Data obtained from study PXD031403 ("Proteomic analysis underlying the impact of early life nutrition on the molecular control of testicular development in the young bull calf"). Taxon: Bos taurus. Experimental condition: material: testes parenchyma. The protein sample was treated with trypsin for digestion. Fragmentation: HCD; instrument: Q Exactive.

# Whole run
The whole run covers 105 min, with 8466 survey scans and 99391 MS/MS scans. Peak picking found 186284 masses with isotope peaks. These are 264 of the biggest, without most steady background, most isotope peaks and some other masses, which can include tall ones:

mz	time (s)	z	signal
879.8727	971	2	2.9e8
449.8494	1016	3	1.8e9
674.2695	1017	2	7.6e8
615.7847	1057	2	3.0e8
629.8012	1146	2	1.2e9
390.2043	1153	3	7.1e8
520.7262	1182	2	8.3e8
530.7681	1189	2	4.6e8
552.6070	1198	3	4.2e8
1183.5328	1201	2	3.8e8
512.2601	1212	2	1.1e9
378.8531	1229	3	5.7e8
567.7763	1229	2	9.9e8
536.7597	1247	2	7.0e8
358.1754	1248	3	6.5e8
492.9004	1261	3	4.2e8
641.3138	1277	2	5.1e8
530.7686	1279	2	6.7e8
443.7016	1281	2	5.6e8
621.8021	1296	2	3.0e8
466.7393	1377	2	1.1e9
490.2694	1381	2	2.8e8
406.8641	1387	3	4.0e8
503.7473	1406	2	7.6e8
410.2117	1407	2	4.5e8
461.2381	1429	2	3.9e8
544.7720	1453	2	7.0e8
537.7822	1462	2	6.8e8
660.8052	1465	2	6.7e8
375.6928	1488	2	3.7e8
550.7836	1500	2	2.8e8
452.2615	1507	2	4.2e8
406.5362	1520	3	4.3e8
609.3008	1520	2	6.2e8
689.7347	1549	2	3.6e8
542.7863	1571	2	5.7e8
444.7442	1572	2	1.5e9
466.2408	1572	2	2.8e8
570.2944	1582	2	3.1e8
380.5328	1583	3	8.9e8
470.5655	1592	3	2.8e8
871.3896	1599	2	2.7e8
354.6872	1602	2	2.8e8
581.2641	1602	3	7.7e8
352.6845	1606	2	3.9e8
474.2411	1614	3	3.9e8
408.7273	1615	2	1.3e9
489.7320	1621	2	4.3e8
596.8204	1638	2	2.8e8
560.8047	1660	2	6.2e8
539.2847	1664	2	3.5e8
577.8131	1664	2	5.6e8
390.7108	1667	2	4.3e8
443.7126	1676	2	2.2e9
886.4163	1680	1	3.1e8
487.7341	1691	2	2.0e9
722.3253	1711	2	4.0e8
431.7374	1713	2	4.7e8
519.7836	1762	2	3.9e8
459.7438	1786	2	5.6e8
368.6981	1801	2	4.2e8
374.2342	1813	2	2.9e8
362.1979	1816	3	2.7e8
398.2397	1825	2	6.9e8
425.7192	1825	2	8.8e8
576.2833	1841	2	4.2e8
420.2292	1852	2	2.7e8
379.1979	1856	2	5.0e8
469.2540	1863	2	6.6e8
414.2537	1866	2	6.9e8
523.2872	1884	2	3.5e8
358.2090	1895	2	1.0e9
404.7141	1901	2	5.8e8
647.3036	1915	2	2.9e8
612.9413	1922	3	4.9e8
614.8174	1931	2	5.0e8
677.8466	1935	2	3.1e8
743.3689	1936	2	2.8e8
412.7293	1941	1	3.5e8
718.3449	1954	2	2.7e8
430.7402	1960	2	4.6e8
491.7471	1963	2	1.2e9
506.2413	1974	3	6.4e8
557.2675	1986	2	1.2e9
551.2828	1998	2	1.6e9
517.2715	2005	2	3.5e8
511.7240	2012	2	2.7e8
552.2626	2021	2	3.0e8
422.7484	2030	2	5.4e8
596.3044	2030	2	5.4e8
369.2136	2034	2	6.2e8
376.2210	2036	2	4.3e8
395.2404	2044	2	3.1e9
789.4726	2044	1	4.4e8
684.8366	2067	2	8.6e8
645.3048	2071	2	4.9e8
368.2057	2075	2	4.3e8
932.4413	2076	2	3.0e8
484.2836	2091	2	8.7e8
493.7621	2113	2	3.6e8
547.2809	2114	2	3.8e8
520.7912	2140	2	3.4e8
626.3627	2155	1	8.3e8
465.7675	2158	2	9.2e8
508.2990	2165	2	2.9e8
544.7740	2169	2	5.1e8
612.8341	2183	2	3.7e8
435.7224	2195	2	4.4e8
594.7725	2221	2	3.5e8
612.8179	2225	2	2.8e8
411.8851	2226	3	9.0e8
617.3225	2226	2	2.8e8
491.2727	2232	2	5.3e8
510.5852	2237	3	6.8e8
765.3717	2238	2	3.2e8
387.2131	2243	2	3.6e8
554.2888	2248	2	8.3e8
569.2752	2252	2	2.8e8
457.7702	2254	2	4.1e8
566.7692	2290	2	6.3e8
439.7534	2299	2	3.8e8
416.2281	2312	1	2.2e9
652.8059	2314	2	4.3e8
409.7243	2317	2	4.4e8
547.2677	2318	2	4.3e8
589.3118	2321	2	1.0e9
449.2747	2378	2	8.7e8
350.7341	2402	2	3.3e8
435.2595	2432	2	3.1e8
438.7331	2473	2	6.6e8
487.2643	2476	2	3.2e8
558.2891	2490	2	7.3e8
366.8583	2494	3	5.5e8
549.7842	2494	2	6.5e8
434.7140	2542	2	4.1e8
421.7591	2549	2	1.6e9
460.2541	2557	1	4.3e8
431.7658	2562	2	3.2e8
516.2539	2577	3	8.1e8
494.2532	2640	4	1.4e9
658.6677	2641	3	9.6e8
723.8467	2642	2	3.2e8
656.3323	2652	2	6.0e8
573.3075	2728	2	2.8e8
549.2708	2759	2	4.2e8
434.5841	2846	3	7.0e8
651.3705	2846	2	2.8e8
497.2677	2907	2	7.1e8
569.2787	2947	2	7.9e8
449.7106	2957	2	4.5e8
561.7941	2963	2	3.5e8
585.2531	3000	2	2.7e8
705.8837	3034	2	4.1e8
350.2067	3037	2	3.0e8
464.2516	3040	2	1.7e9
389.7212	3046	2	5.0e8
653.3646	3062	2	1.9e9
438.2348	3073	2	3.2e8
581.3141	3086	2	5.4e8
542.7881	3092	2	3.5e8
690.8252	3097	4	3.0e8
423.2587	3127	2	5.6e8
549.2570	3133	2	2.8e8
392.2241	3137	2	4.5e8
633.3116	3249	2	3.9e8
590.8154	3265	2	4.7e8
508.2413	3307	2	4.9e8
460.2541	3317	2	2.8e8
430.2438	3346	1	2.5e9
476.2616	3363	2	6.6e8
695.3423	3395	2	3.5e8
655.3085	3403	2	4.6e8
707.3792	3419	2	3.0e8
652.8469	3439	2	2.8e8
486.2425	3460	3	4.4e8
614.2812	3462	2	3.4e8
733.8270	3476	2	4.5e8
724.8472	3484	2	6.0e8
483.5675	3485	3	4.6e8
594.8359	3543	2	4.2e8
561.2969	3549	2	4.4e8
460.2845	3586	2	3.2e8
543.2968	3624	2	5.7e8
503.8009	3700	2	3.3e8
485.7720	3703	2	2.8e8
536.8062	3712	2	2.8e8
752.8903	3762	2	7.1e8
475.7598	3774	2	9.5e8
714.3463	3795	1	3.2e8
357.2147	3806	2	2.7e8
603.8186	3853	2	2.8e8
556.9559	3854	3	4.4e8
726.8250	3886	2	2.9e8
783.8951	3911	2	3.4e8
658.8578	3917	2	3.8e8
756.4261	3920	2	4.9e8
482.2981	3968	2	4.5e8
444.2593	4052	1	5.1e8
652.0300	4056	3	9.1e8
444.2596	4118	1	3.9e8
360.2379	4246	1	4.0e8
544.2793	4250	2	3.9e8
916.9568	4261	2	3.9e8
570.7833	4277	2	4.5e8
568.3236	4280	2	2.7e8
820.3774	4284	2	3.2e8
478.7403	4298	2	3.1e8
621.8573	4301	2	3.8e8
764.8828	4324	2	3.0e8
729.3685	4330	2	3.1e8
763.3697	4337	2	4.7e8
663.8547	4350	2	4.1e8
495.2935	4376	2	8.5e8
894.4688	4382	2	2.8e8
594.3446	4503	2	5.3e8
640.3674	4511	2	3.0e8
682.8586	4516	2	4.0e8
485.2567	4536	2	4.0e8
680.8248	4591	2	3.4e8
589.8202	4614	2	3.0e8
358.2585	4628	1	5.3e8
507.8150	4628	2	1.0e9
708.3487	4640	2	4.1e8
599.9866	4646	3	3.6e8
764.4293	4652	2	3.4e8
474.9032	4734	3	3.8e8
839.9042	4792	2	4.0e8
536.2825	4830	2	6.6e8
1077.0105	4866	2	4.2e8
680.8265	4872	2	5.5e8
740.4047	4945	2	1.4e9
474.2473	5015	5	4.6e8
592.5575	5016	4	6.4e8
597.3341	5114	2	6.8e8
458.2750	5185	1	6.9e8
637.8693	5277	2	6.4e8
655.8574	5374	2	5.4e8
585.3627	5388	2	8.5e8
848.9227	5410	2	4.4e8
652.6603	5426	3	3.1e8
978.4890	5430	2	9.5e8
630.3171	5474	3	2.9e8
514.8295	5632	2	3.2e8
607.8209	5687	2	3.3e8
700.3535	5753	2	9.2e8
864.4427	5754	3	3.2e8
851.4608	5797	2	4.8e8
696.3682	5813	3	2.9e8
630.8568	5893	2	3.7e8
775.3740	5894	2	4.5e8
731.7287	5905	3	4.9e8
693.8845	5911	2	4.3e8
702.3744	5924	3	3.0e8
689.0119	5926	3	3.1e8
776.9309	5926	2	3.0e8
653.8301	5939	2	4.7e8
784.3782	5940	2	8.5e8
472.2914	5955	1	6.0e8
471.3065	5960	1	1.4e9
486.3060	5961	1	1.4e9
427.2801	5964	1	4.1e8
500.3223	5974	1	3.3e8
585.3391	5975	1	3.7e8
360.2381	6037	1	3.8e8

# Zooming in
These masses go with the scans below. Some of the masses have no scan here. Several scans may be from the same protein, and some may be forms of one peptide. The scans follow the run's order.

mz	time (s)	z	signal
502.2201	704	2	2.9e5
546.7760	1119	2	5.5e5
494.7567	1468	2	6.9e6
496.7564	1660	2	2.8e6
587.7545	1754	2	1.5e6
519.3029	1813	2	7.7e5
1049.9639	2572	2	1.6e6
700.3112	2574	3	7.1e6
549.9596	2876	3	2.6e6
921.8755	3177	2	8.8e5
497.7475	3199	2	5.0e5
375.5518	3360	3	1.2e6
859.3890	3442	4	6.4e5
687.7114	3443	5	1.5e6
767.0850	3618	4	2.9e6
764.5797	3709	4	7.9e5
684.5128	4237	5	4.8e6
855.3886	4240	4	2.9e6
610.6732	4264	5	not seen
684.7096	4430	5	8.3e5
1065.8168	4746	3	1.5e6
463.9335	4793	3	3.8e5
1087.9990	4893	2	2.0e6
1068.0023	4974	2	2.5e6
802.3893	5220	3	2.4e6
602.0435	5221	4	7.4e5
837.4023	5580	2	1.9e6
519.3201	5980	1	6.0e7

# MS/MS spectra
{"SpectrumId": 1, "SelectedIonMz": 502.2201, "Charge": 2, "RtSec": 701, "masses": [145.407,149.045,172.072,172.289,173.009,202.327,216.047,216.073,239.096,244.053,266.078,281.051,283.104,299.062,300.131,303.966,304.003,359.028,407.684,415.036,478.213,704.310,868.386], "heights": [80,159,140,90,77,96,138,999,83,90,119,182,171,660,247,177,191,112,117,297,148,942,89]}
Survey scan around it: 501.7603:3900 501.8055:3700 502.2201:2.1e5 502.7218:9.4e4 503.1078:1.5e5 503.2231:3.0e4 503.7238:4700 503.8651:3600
Labelled peaks:
- 478.213: y4
- 704.310: y6
- 172.072: b2
- 300.131: b3
- 407.684: y7-H2O^2+
- 283.104: b3-NH3
Interpretation: NGQPESEDK (confidence 0.90)
Protein: Ig-like domain-containing protein (A0A3Q1M3L6)

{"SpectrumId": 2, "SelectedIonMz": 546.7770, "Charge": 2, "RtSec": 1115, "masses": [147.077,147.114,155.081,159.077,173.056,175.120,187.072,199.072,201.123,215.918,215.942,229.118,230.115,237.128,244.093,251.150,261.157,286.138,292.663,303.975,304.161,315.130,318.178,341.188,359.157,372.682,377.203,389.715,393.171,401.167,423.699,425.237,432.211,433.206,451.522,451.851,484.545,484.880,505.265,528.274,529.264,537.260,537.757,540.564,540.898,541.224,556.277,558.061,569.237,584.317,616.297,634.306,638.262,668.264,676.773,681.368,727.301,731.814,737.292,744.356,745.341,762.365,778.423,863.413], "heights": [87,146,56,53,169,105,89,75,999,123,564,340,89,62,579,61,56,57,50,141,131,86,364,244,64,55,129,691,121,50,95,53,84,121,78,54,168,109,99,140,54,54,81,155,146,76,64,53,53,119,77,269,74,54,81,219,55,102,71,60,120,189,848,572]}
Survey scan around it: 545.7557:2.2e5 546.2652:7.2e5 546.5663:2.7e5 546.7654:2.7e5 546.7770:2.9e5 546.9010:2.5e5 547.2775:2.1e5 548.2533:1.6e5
Labelled peaks:
- 175.120: y1
- 584.317: y5
- 292.663: y5^2+
- 681.368: y6
- 341.188: y6^2+
- 778.423: y7
- 389.715: y7^2+
- 425.237: y8^2+
- 173.056: b2
- 244.093: b3
- 315.130: b4
Interpretation: DGAAPPPQSPR (confidence 0.99)
Protein: Protein kinase C and casein kinase substrate in neurons 3 (PACSIN3, A0AAA9TSI6)

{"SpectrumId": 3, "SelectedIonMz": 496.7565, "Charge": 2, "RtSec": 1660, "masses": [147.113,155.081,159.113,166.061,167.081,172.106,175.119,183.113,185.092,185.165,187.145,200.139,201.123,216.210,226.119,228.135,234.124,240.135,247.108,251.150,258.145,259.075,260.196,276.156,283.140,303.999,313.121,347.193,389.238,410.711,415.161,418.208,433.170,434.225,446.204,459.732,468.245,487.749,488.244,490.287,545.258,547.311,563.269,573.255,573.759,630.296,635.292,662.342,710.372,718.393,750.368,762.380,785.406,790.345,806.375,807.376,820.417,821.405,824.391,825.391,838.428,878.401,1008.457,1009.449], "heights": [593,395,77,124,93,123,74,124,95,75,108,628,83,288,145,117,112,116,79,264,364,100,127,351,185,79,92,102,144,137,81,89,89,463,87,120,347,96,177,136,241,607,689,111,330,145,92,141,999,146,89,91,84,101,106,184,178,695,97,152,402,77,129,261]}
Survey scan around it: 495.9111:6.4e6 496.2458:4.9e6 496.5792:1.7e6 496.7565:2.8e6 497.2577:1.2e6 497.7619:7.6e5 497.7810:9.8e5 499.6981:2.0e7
Labelled peaks:
- 147.113: y1
- 276.156: y2
- 389.238: y3
- 490.287: y4
- 547.311: y5
- 710.372: y6
- 838.428: y7
- 468.245: y8^2+
- 155.081: b2
- 283.140: b3
- 446.204: b4
- 258.145: y2-H2O
- 820.417: y7-H2O
- 821.405: y7-NH3
- 410.711: y7-H2O^2+
- 459.732: y8-NH3^2+
- 418.208: a4
- 487.749: prec-H2O^2+
- 488.244: prec-NH3^2+
- 226.119: int. PQ
Interpretation: GPQYGTLEK (confidence 0.99)
Protein: Protein kinase C and casein kinase substrate in neurons 3 (PACSIN3, A0AAA9TSI6)

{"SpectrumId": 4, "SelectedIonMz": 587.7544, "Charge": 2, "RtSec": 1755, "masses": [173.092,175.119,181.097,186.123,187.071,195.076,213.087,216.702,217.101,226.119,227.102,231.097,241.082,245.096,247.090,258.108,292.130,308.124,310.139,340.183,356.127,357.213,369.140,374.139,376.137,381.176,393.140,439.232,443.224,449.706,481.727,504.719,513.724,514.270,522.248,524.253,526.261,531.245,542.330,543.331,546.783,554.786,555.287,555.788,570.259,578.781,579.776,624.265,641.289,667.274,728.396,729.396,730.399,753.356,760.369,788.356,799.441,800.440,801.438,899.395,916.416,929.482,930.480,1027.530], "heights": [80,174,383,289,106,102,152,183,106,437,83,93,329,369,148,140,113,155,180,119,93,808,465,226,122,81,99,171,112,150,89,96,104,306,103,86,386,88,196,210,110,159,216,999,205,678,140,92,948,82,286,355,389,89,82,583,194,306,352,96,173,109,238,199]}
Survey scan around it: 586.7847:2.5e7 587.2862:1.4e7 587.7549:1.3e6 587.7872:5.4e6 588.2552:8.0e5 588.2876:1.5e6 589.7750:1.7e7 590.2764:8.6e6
Labelled peaks:
- 175.119: y1
- 439.232: y3
- 526.261: y4
- 641.289: y5
- 788.356: y6
- 916.416: y7
- 624.265: y5-NH3
- 899.395: y7-NH3
- 449.706: y7-H2O^2+
- 241.082: b2-H2O
- 369.140: b3-H2O
- 231.097: a2
Interpretation: EEQFN[Deamidated]STYR (confidence 0.99)
Protein: Ig-like domain-containing protein (A0A3Q1M3L6)

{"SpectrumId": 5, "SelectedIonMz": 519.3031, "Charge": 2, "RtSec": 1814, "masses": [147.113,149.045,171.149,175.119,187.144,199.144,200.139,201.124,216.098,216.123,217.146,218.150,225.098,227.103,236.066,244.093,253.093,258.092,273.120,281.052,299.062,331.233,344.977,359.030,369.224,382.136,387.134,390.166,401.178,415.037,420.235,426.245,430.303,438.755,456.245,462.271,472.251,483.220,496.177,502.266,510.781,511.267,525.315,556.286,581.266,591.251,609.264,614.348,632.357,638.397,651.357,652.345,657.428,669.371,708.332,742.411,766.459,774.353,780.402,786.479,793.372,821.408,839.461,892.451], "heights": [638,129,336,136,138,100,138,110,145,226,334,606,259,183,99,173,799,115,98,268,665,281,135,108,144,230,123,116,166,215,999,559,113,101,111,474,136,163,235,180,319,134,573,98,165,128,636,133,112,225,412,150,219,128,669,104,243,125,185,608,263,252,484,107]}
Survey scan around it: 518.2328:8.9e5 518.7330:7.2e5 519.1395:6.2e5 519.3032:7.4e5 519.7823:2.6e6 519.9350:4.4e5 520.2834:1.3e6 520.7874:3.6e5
Labelled peaks:
- 147.113: y1
- 614.348: y5
- 742.411: y6
- 839.461: y7
- 420.235: y7^2+
- 199.144: b2
- 171.149: a2
Interpretation: VVPQEQPLK (confidence 0.95)
Protein: Thymocyte selection associated family member 2 (THEMIS2, A0AAA9TDF6)
Likely co-fragmented peptide: DHENIVIAK [z=2] - y2 218.150, b2 253.093, y3 331.233, b3 382.136, y4 430.303, b4 496.177, b5 609.264, y6 657.428, b6 708.332, b8 892.451

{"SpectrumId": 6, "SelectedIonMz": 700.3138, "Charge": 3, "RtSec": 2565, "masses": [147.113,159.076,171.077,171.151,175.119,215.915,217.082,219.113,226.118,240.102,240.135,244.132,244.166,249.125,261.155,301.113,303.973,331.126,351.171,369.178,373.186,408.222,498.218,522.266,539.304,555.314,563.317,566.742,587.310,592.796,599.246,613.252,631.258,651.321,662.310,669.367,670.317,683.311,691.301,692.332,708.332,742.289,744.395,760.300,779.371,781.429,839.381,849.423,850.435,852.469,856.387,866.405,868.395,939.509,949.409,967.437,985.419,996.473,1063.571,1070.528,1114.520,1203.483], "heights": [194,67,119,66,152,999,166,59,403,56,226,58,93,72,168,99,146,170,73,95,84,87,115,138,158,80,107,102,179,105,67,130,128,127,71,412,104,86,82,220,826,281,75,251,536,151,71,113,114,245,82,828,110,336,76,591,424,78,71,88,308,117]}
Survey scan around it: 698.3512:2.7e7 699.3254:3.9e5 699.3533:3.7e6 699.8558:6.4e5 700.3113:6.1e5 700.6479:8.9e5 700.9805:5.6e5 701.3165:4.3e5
Labelled peaks:
- 147.113: y1
- 261.155: y2
- 408.222: y3
- 522.266: y4
- 651.321: y5
- 708.332: y6
- 779.371: y7
- 866.405: y8
- 967.437: y9
- 1114.520: y10
- 670.317: y12^2+
- 631.258: b5
- 760.300: b6
- 985.419: b8
- 566.742: b9^2+
- 244.132: y2-NH3
- 691.301: y6-NH3
- 240.135: b2-H2O
- 369.178: b3-H2O
- 498.218: b4-H2O
- 613.252: b5-H2O
- 742.289: b6-H2O
- 159.076: int. SA
- 226.118: int. PQ
- 249.125: int. FT
- 301.113: int. GEN
- 373.186: int. PQF
Interpretation: EKEEDEPQFTSAGENFNK (confidence 0.99)
Protein: Cytosol aminopeptidase (LAP3, P00727)

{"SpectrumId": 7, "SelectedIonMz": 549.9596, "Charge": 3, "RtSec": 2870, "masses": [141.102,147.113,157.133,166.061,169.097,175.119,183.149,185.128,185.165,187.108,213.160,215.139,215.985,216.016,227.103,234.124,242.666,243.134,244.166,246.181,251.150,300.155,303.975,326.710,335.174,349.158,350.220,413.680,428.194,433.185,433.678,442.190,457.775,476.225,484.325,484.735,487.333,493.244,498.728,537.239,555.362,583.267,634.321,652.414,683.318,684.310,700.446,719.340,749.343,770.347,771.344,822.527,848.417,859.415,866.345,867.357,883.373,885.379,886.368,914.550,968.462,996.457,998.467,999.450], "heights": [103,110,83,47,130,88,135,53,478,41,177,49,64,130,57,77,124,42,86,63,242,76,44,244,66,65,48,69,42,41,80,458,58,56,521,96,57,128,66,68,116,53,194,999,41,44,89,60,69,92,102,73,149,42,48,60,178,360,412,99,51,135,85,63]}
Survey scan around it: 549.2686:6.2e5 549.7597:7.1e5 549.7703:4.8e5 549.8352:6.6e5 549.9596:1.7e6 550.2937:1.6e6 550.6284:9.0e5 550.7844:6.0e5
Labelled peaks:
- 175.119: y1
- 484.325: y4
- 242.666: y4^2+
- 555.362: y5
- 652.414: y6
- 326.710: y6^2+
- 822.527: y8
- 583.267: b4
- 349.158: b5^2+
- 413.680: b6^2+
- 883.373: b7
- 442.190: b7^2+
- 996.457: b8
- 498.728: b8^2+
- 428.194: b3-H2O
- 866.345: b7-NH3
- 433.185: b7-H2O^2+
- 433.678: b7-NH3^2+
- 968.462: a8
- 141.102: int. PA-CO
- 169.097: int. PA
- 185.165: int. IV-CO
- 213.160: int. IV
- 300.155: int. EGL
Interpretation: C[Carbamidomethyl]K[Carboxymethyl]VHNEGLPAPIVR (confidence 0.75)
Protein: Ig-like domain-containing protein (A0A3Q1M3L6), if the peptide is right

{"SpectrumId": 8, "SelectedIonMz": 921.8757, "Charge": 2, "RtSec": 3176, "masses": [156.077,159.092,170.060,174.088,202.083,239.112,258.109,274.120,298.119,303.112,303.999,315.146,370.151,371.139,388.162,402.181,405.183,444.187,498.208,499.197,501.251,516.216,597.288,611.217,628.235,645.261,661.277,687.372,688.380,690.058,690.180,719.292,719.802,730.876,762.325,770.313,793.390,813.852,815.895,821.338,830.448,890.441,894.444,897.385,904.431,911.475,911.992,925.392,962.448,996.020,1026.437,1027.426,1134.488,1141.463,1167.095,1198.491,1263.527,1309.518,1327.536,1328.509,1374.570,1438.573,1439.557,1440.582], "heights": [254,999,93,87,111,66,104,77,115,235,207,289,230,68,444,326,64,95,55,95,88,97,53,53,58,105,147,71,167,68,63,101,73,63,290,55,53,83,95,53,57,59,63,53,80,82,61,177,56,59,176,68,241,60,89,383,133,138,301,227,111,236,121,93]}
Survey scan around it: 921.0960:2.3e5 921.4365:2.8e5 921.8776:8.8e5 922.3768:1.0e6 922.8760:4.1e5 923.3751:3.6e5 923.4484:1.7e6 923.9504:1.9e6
Labelled peaks:
- 156.077: y1
- 303.112: y2
- 402.181: y3
- 501.251: y4
- 661.277: y5
- 762.325: y6
- 925.392: y7
- 1026.437: y8
- 1141.463: y9
- 1198.491: y10
- 1327.536: y11
- 821.338: y13^2+
- 202.083: b2
- 388.162: b3
- 516.216: b4
- 645.261: b5
- 239.112: y2-CH4SO
- 1134.488: y10-CH4SO
- 1263.527: y11-CH4SO
- 1309.518: y11-H2O
- 1438.573: y12-NH3
- 719.292: y12-H2O^2+
- 370.151: b3-H2O
- 371.139: b3-NH3
- 498.208: b4-H2O
- 499.197: b4-NH3
- 628.235: b5-NH3
- 174.088: a2
- 258.109: int. QE
- 274.120: int. SW
- 315.146: int. WQ
- 444.187: int. WQE
- 159.092: Imm-W
Interpretation: NSWQEGDTYTC[Carbamidomethyl]VVM[Oxidation]H (confidence 0.99)
Protein: Ig-like domain-containing protein (A0A3Q1M3L6)

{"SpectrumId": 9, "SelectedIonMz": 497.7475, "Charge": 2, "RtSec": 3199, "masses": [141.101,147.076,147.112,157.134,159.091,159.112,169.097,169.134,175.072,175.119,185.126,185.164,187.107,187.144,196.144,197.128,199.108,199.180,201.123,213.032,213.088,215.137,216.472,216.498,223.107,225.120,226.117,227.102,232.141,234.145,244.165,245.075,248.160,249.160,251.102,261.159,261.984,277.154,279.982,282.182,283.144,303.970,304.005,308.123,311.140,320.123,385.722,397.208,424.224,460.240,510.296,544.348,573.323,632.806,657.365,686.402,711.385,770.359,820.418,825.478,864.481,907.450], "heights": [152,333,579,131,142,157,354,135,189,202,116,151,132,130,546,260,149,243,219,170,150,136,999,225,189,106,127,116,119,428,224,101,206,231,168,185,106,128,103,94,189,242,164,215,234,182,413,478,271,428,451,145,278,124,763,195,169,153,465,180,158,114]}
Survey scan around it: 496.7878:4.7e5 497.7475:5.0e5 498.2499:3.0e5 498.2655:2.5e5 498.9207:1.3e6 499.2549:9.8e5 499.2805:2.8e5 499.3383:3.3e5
Labelled peaks:
- 147.112: y1
- 234.145: y2
- 397.208: y3
- 510.296: y4
- 657.365: y5
- 820.418: y6
- 907.450: y7
- 175.072: b2
- 320.123: b3-H2O
- 147.076: a2
- 424.224: int. YFL
Interpretation: SSYFLYSK (confidence 0.99)
Protein: Ig-like domain-containing protein (A0A3Q1M3L6)

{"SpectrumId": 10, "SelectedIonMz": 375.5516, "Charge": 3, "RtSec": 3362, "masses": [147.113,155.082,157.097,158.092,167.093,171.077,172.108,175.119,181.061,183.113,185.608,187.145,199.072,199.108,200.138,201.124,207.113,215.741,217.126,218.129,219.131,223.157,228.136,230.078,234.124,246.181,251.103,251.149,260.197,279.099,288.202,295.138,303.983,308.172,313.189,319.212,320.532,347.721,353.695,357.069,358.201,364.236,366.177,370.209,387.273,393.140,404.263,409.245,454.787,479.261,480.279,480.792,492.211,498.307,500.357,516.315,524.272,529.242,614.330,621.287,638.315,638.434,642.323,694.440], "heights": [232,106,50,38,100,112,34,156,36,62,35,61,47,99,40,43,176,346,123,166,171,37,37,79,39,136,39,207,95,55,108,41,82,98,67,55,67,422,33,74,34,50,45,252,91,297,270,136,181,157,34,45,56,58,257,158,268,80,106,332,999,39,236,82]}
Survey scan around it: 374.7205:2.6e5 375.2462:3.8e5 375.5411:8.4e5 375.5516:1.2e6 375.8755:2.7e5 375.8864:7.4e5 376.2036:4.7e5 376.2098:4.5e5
Labelled peaks: none made
Interpretation: no peptide assigned

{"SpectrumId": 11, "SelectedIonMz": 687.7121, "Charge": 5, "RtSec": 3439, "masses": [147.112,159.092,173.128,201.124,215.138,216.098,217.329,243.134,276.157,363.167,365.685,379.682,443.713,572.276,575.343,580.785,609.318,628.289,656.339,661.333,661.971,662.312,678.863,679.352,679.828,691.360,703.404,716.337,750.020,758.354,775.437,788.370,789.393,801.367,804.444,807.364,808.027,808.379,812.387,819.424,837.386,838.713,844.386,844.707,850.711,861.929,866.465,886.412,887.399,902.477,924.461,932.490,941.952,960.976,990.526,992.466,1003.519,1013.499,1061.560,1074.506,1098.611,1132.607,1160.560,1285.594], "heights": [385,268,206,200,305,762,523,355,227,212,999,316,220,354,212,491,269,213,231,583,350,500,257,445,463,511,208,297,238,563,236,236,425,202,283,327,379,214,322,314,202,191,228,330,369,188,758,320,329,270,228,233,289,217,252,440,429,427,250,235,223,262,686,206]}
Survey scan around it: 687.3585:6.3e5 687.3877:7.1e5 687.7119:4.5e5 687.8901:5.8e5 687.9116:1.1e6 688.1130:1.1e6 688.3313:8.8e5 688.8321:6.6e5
Labelled peaks:
- 147.112: y1
- 812.387: y13^2+
- 861.929: y14^2+
- 941.952: y15^2+
- 628.289: y15^3+
- 992.466: y16^2+
- 661.971: y16^3+
- 716.337: y17^3+
- 750.020: y18^3+
- 788.370: y19^3+
- 807.364: y20^3+
- 572.276: b5
- 758.354: b6
- 379.682: b6^2+
- 886.412: b7
- 443.713: b7^2+
- 159.092: Imm-W
Interpretation: VDRNSWQEGDTYTC[Carbamidomethyl]VVM[Oxidation]HEALHNHYTQK (confidence 0.90)
Protein: Ig-like domain-containing protein (A0A3Q1M3L6)
Likely co-fragmented peptide: TNFM[Oxidation]YQVDTLK [z=2] - b2 216.098, b3 363.167, y5 575.343, y7 866.465, y8 1013.499, y9 1160.560

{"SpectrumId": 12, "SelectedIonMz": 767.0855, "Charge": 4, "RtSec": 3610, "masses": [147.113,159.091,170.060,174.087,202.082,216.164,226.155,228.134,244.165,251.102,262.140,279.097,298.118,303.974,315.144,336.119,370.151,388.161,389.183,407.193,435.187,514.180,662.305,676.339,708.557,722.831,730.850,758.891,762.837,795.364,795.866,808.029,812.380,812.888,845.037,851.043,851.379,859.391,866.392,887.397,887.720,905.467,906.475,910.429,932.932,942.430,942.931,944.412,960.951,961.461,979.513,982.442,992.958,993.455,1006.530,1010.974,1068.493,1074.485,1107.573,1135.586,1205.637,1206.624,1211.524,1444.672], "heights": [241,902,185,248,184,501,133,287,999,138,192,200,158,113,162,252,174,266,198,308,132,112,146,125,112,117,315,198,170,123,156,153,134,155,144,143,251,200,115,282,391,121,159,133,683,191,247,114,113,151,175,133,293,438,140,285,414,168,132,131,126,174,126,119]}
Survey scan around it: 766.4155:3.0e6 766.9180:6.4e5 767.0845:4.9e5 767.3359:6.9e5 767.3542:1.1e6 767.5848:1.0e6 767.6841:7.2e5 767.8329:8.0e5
Labelled peaks:
- 147.113: y1
- 676.339: y5
- 812.888: y13^2+
- 942.430: y15^2+
- 992.958: y16^2+
- 662.305: y16^3+
- 1074.485: y17^2+
- 202.082: b2
- 388.161: b3
- 910.429: y15-CH4SO^2+
- 960.951: y16-CH4SO^2+
- 370.151: b3-H2O
- 174.087: a2
- 159.091: Imm-W
- 942.931: y15^2+ isotope
- 961.461: y16-CH4SO^2+ isotope
- 993.455: y16^2+ isotope
Interpretation: NSWQEGDTYTC[Carbamidomethyl]VVM[Oxidation]HEALHN[Deamidated]HYTQK (confidence 0.65); or NSWQEGDTYTC[Carbamidomethyl]VVMHEALH[Oxidation]N[Deamidated]HYTQK (confidence 0.10)
Same sequence; the site is what is uncertain.
Protein: Ig-like domain-containing protein (A0A3Q1M3L6), if the peptide is right

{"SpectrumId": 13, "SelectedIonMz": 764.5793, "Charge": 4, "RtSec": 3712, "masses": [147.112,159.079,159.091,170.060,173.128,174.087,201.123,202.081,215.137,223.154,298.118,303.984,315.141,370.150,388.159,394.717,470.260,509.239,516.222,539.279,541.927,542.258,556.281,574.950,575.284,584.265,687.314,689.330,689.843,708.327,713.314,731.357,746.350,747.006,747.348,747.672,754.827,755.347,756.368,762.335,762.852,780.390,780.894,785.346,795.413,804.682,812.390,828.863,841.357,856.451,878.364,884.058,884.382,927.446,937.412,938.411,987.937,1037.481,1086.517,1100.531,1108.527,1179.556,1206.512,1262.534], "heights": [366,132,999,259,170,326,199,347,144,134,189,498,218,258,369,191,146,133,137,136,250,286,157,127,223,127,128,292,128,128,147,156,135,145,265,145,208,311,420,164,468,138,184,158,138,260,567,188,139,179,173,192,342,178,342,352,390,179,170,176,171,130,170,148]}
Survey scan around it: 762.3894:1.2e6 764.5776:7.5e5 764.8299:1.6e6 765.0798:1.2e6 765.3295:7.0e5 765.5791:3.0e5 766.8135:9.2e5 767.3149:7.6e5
Relative to scan 8, the neutral mass is about 1212.55 Da heavier. The peaks in common include scan 8's b2, b3 and b4.
Labelled peaks:
- 147.112: y1
- 539.279: y4
- 927.446: y7
- 556.281: y9^2+
- 689.330: y11^2+
- 762.852: y12^2+
- 812.390: y13^2+
- 541.927: y13^3+
- 574.950: y14^3+
- 937.412: y15^2+
- 987.937: y16^2+
- 713.314: y17^3+
- 747.006: y18^3+
- 785.346: y19^3+
- 202.081: b2
- 388.159: b3
- 516.222: b4
- 780.390: y13-CH4SO^2+
- 370.150: b3-H2O
- 174.087: a2
- 315.141: int. WQ
- 159.091: Imm-W
- 542.258: y13^3+ isotope
- 575.284: y14^3+ isotope
- 747.348: y18^3+ isotope
- 780.894: y13-CH4SO^2+ isotope
Interpretation: NSWQEGDTYTC[Trioxidation]VVM[Oxidation]HEALHNHYTQK (confidence 0.85)
Protein: Ig-like domain-containing protein (A0A3Q1M3L6)

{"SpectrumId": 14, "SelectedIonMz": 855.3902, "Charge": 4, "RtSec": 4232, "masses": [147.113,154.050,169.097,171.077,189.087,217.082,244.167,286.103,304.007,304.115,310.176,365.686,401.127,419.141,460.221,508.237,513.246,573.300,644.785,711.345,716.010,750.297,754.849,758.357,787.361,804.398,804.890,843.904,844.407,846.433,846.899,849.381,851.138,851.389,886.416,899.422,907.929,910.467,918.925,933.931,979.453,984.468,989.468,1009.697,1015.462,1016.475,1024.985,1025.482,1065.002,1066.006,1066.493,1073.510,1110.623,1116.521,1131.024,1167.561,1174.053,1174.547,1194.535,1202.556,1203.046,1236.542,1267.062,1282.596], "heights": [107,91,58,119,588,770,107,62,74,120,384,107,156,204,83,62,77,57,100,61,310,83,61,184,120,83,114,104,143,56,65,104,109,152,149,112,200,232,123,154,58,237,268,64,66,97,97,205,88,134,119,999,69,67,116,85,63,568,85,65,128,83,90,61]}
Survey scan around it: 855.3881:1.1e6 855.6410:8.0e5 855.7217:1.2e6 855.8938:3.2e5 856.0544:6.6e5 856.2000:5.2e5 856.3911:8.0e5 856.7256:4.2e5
Against scan 11, this peptide measures about 15.99 Da lighter. The peaks in common include scan 11's b6, b7 and y1. Shifted by that mass, divided by the ion's charge: that scan's y13^2+ to 804.398, y16^2+ to 984.468.
Labelled peaks:
- 147.113: y1
- 754.849: y12^2+
- 804.398: y13^2+
- 933.931: y15^2+
- 984.468: y16^2+
- 1066.006: y17^2+
- 1116.521: y18^2+
- 1174.053: y19^2+
- 1202.556: y20^2+
- 1267.062: y21^2+
- 758.357: b6
- 886.416: b7
- 1015.462: b8
- 508.237: b8^2+
- 644.785: b11^2+
- 851.138: prec-NH3^4+
- 851.389: prec-NH3^4+ isotope
Interpretation: VDRNSWQEGDTYTC[Carbamidomethyl]VVMHEALHNHYTQK (confidence 0.90)
Protein: Ig-like domain-containing protein (A0A3Q1M3L6)

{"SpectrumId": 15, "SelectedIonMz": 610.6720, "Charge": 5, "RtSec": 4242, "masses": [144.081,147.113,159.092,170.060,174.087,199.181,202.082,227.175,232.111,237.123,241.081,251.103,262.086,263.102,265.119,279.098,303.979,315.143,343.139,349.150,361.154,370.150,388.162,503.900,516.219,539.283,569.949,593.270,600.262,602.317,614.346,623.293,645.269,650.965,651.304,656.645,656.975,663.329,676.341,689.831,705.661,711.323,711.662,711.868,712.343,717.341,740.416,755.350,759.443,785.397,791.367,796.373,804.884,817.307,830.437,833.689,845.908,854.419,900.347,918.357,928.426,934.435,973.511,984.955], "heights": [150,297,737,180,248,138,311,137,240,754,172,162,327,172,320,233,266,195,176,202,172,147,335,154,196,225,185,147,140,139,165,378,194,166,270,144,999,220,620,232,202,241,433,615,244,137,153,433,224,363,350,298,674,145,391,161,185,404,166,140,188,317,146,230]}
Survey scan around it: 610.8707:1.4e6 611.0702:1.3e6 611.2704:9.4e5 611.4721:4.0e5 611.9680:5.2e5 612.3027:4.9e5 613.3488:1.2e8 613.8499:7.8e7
Compared with scan 13, the neutral mass is about 5.96 Da lighter. The peaks in common include that scan's b2, b3, b4, y1 and y4. Shifted by that mass, divided by the ion's charge: scan 13's y15^2+ to 934.435, y16^2+ to 984.955, y17^3+ to 711.323.
Labelled peaks:
- 147.113: y1
- 539.283: y4
- 676.341: y5
- 791.367: y6
- 928.426: y7
- 689.831: y11^2+
- 755.350: y12^2+
- 503.900: y12^3+
- 804.884: y13^2+
- 854.419: y14^2+
- 569.949: y14^3+
- 934.435: y15^2+
- 623.293: y15^3+
- 984.955: y16^2+
- 656.975: y16^3+
- 711.323: y17^3+
- 202.082: b2
- 388.162: b3
- 516.219: b4
- 645.269: b5
- 817.307: b7
- 918.357: b8
- 796.373: y13-NH3^2+
- 845.908: y14-NH3^2+
- 370.150: b3-H2O
- 900.347: b8-H2O
- 174.087: a2
- 237.123: int. TY-CO
- 262.086: int. TC[Carbamidomethyl]
- 265.119: int. TY
- 315.143: int. WQ
- 361.154: int. TC[Carbamidomethyl]V
- 159.092: Imm-W
- 711.662: y17^3+ isotope
Interpretation: NSWQEGDTYTC[Carbamidomethyl]VVMHEALHN[Deamidated]HYTQK (confidence 0.98)
Protein: Ig-like domain-containing protein (A0A3Q1M3L6)

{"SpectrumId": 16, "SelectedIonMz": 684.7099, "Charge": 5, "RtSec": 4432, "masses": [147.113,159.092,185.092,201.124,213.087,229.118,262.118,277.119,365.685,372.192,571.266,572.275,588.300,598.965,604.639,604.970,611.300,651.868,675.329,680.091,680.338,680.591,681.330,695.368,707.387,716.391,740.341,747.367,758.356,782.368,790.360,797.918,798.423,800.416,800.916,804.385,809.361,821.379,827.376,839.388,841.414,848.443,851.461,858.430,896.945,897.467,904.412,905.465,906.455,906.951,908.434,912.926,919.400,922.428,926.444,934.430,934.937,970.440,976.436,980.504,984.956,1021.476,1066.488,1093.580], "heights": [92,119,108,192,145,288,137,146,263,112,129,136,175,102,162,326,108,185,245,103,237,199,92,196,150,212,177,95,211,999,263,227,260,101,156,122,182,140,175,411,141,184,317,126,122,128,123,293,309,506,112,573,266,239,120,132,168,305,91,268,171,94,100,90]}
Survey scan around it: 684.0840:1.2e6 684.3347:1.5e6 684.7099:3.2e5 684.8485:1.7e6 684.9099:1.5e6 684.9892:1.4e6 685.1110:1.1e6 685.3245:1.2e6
Labelled peaks:
- 147.113: y1
- 934.430: y15^2+
- 984.956: y16^2+
- 1066.488: y17^2+
- 572.275: b5
- 758.356: b6
- 976.436: y16-NH3^2+
- 740.341: b6-H2O
- 159.092: Imm-W
- 934.937: y15^2+ isotope
Interpretation: VDRNSWQEGDTYTC[Carbamidomethyl]VVMHEALHN[Deamidated]HYTQK (confidence 0.35); or VDRNSWQEGDTYTC[Carbamidomethyl]VVMHEALHNHYTQ[Deamidated]K (confidence 0.15)
Same sequence; the site is what is uncertain.
Protein: Ig-like domain-containing protein (A0A3Q1M3L6), if the peptide is right

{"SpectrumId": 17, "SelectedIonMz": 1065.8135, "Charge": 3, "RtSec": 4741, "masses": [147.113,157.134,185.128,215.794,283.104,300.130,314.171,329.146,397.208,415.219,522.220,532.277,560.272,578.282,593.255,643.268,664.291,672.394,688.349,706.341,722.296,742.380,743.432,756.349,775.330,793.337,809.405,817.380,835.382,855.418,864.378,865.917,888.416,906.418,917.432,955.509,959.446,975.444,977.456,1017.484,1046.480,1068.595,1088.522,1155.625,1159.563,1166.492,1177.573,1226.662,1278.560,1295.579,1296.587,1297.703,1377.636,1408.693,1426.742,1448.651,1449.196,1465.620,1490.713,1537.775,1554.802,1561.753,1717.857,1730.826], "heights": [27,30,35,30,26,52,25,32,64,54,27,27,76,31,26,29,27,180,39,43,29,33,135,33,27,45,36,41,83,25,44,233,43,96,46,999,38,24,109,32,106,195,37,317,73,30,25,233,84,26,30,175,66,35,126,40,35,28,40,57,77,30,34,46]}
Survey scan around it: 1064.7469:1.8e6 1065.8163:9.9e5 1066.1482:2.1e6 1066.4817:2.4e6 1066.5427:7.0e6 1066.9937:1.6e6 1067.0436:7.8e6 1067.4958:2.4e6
Labelled peaks:
- 147.113: y1
- 397.208: y3
- 1295.579: y11
- 1730.826: y15
- 865.917: y15^2+
- 1448.651: y25^2+
- 300.130: b3
- 522.220: b9^2+
- 1465.620: b13
- 977.456: y8-NH3
- 1278.560: y11-NH3
- 283.104: b3-NH3
- 1296.587: y11 isotope
Interpretation: NGQPESEDK[Carboxymethyl]YGTTPPQLDADSSYFLYSK (confidence 0.35)
Protein: Ig-like domain-containing protein (A0A3Q1M3L6), if the peptide is right

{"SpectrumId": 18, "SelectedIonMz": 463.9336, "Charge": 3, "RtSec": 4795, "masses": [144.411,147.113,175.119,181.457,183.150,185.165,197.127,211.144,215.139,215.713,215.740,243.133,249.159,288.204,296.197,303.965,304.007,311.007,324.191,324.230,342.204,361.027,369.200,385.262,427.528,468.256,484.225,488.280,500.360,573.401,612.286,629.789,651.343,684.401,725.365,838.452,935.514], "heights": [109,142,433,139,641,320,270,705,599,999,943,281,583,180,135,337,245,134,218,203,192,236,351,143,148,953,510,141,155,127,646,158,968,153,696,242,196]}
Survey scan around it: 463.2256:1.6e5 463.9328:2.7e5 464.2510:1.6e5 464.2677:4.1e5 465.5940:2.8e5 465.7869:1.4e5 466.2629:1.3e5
Labelled peaks:
- 175.119: y1
- 369.200: y3
- 484.225: y4
- 612.286: y5
- 725.365: y6
- 838.452: y7
- 935.514: y8
- 468.256: y8^2+
- 243.133: b2
- 342.204: b3
- 324.191: b3-H2O
- 215.139: a2
- 324.230: int. IPL
Interpretation: ELVIPLIQN[Deamidated]GHR (confidence 0.99)
Protein: G-patch domain and KOW motifs-containing protein (GPKOW, A0A3Q1LQN8)

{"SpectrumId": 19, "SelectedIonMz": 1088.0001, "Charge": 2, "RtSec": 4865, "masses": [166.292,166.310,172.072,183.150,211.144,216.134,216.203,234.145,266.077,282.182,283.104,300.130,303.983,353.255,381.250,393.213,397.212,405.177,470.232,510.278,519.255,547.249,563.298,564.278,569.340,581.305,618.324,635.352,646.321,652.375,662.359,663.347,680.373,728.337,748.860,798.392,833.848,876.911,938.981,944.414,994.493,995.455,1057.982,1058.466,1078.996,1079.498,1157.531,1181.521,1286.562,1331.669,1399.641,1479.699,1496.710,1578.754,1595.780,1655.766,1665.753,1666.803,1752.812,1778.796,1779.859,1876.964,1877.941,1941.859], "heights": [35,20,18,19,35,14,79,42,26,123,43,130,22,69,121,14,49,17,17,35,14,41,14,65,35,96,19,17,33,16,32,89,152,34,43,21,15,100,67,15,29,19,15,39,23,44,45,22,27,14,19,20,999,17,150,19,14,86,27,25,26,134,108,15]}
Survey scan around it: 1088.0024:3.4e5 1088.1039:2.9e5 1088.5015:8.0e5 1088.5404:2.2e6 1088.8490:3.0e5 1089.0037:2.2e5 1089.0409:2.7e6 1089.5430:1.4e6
Labelled peaks:
- 234.145: y2
- 397.212: y3
- 994.493: y8
- 1655.766: y14
- 1752.812: y15
- 876.911: y15^2+
- 995.455: b9
- 1181.521: b11
- 1778.796: b16
- 1941.859: b17
- 216.134: y2-H2O
- 405.177: b4-H2O
- 728.337: b7-NH3
- 1078.996: prec-H2O^2+
- 1079.498: prec-NH3^2+
Interpretation: YGTTPPQLDADSSYFLYSK and a sodium ion in place of a proton (+21.982 Da), position not fixed by the fragments (confidence 0.40)
Protein: Ig-like domain-containing protein (A0A3Q1M3L6), if the peptide is right

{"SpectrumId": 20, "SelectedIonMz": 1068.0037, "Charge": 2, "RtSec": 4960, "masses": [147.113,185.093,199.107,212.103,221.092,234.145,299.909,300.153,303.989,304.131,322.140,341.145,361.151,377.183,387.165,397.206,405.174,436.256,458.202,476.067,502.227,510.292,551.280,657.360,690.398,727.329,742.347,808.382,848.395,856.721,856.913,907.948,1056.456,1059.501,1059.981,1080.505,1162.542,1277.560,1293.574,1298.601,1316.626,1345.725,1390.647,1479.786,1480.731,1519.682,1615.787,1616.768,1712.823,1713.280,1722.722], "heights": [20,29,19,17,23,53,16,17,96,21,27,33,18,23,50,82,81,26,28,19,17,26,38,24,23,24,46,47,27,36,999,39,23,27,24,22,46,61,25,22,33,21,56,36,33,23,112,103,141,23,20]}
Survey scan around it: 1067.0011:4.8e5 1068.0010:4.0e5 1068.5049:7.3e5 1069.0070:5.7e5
Labelled peaks:
- 147.113: y1
- 234.145: y2
- 397.206: y3
- 510.292: y4
- 657.360: y5
- 1162.542: y10
- 1277.560: y11
- 1390.647: y12
- 808.382: y14^2+
- 1712.823: y15
- 856.913: y15^2+
- 221.092: b2
- 322.140: b3
- 848.395: y15-NH3^2+
- 304.131: b3-H2O
- 405.174: b4-H2O
- 502.227: b5-H2O
- 1059.501: prec-NH3^2+
- 199.107: int. TP
- 300.153: int. TTP
- 436.256: int. PPQL
- 551.280: int. PPQLD
Interpretation: YGTTPPQLDAD[Dehydrated]SSYFLYSK (confidence 0.35); or YGTTPPQLDADSS[Dehydrated]YFLYSK (confidence 0.25); or YGTTPPQLDADS[Dehydrated]SYFLYSK (confidence 0.25)
Same sequence; the site is what is uncertain.
Protein: Ig-like domain-containing protein (A0A3Q1M3L6)

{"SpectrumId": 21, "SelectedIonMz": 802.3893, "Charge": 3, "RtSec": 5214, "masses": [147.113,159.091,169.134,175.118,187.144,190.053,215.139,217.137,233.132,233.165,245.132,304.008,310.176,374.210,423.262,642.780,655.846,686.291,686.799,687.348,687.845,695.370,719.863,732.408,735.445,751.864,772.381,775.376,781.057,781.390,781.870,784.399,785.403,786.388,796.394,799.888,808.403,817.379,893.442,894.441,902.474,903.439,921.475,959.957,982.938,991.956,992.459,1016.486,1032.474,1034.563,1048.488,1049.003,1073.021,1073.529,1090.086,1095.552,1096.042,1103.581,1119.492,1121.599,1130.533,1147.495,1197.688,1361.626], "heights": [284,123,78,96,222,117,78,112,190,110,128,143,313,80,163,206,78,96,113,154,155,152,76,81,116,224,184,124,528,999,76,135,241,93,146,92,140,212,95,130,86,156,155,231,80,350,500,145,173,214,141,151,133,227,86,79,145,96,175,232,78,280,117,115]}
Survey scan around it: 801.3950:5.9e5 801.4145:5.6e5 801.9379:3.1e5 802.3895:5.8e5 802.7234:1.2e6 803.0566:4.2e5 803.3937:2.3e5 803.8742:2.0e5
Labelled peaks:
- 147.113: y1
- 310.176: y2
- 423.262: y3
- 772.381: y6
- 903.439: y7
- 1032.474: y8
- 1147.495: y9
- 642.780: y10^2+
- 686.291: y11^2+
- 1016.486: y16^2+
- 1073.021: y17^2+
- 374.210: b3
- 808.403: b6
- 921.475: b7
- 1034.563: b8
- 1121.599: b9
- 687.348: b11^2+
- 751.864: b12^2+
- 817.379: b13^2+
- 991.956: b16^2+
- 1048.488: b17^2+
- 1103.581: b9-H2O
- 982.938: b16-H2O^2+
- 233.132: a2
- 781.057: prec-CH4SO^3+
- 796.394: prec-H2O^3+
- 687.845: b11^2+ isotope
- 781.390: prec-CH4SO^3+ isotope
- 992.459: b16^2+ isotope
- 1073.529: y17^2+ isotope
Interpretation: M[Oxidation]IIYRDLISHDEMFSDIYK (confidence 0.99)
Protein: Translationally-controlled tumor protein (TPT1, Q5E984)

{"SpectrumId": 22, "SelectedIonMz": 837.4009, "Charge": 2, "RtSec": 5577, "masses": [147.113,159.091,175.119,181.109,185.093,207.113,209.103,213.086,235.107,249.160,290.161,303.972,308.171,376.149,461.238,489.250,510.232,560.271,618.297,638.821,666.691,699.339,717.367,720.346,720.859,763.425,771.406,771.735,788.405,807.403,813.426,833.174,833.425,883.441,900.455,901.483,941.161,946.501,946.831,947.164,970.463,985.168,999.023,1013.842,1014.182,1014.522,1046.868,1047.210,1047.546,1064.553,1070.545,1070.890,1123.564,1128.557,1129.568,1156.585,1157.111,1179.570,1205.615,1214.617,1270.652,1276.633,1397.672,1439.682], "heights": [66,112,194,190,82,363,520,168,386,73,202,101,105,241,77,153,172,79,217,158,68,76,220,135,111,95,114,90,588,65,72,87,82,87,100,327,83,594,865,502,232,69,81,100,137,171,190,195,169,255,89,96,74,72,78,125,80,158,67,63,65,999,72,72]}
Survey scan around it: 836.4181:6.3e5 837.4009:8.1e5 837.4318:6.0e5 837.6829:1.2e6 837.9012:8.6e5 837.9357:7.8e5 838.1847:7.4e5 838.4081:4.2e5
Labelled peaks:
- 175.119: y1
- 489.250: y3
- 618.297: y4
- 717.367: y5
- 788.405: y6
- 901.483: y7
- 1064.553: y8
- 1179.570: y9
- 1276.633: y10
- 638.821: y10^2+
- 1439.682: y11
- 720.346: y11^2+
- 235.107: b2
- 1047.546: y8-NH3
- 207.113: a2
- 376.149: int. YPD
- 560.271: int. PDYIA
- 159.091: Imm-W
Interpretation: SFYPDYIAVEWQR (confidence 0.99)
Protein: Ig-like domain-containing protein (A0A3Q1M3L6)

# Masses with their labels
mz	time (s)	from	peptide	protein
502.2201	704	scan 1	NGQPESEDK	Ig-like domain-containing protein (A0A3Q1M3L6)
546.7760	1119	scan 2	DGAAPPPQSPR	PACSIN3
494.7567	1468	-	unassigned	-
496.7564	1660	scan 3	GPQYGTLEK	PACSIN3
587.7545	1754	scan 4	EEQFN[Deamidated]STYR	Ig-like domain-containing protein (A0A3Q1M3L6)
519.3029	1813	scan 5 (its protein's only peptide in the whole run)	VVPQEQPLK	THEMIS2 (rests on one peptide)
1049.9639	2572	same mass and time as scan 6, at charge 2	EKEEDEPQFTSAGENFNK	LAP3
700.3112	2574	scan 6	EKEEDEPQFTSAGENFNK	LAP3
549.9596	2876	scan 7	C[Carbamidomethyl]K[Carboxymethyl]VHNEGLPAPIVR (uncertain)	Ig-like domain-containing protein (A0A3Q1M3L6), if the peptide is right
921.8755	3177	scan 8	NSWQEGDTYTC[Carbamidomethyl]VVM[Oxidation]H	Ig-like domain-containing protein (A0A3Q1M3L6)
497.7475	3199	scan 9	SSYFLYSK	Ig-like domain-containing protein (A0A3Q1M3L6)
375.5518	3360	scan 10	unassigned	-
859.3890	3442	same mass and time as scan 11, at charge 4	VDRNSWQEGDTYTC[Carbamidomethyl]VVM[Oxidation]HEALHNHYTQK	Ig-like domain-containing protein (A0A3Q1M3L6)
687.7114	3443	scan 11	VDRNSWQEGDTYTC[Carbamidomethyl]VVM[Oxidation]HEALHNHYTQK	Ig-like domain-containing protein (A0A3Q1M3L6)
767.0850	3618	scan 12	NSWQEGDTYTC[Carbamidomethyl]VVM[Oxidation]HEALHN[Deamidated]HYTQK (uncertain)	Ig-like domain-containing protein (A0A3Q1M3L6), if the peptide is right
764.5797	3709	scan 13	NSWQEGDTYTC[Trioxidation]VVM[Oxidation]HEALHNHYTQK	Ig-like domain-containing protein (A0A3Q1M3L6)
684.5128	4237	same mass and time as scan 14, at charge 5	VDRNSWQEGDTYTC[Carbamidomethyl]VVMHEALHNHYTQK	Ig-like domain-containing protein (A0A3Q1M3L6)
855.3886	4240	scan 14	VDRNSWQEGDTYTC[Carbamidomethyl]VVMHEALHNHYTQK	Ig-like domain-containing protein (A0A3Q1M3L6)
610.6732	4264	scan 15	NSWQEGDTYTC[Carbamidomethyl]VVMHEALHN[Deamidated]HYTQK	Ig-like domain-containing protein (A0A3Q1M3L6)
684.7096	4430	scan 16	VDRNSWQEGDTYTC[Carbamidomethyl]VVMHEALHN[Deamidated]HYTQK (only a guess)	Ig-like domain-containing protein (A0A3Q1M3L6), if the peptide is right
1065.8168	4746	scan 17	NGQPESEDK[Carboxymethyl]YGTTPPQLDADSSYFLYSK (only a guess)	Ig-like domain-containing protein (A0A3Q1M3L6), if the peptide is right
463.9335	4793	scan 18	ELVIPLIQN[Deamidated]GHR	GPKOW
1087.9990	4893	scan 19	YGTTPPQLDADSSYFLYSK and a sodium ion in place of a proton (+21.982 Da), position not fixed by the fragments (only a guess)	Ig-like domain-containing protein (A0A3Q1M3L6), if the peptide is right
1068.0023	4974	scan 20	YGTTPPQLDAD[Dehydrated]SSYFLYSK (site uncertain)	Ig-like domain-containing protein (A0A3Q1M3L6)
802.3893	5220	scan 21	M[Oxidation]IIYRDLISHDEMFSDIYK	TPT1
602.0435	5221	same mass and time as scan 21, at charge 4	M[Oxidation]IIYRDLISHDEMFSDIYK	TPT1
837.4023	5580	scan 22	SFYPDYIAVEWQR	Ig-like domain-containing protein (A0A3Q1M3L6)
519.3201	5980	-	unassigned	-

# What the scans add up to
- Scans 1, 4, 8, 9, 11, 13, 14, 15, 20 and 22: 8 peptides of Ig-like domain-containing protein (A0A3Q1M3L6). These scans cover residues 199-207, 277-317 and 320-347 of its 425 residues. Scans 7, 12, 16, 17 and 19 may belong here too.
- Scans 2 and 3: 2 peptides of Protein kinase C and casein kinase substrate in neurons 3 (PACSIN3, A0AAA9TSI6). These scans cover residues 148-156 and 410-420 of its 498 residues.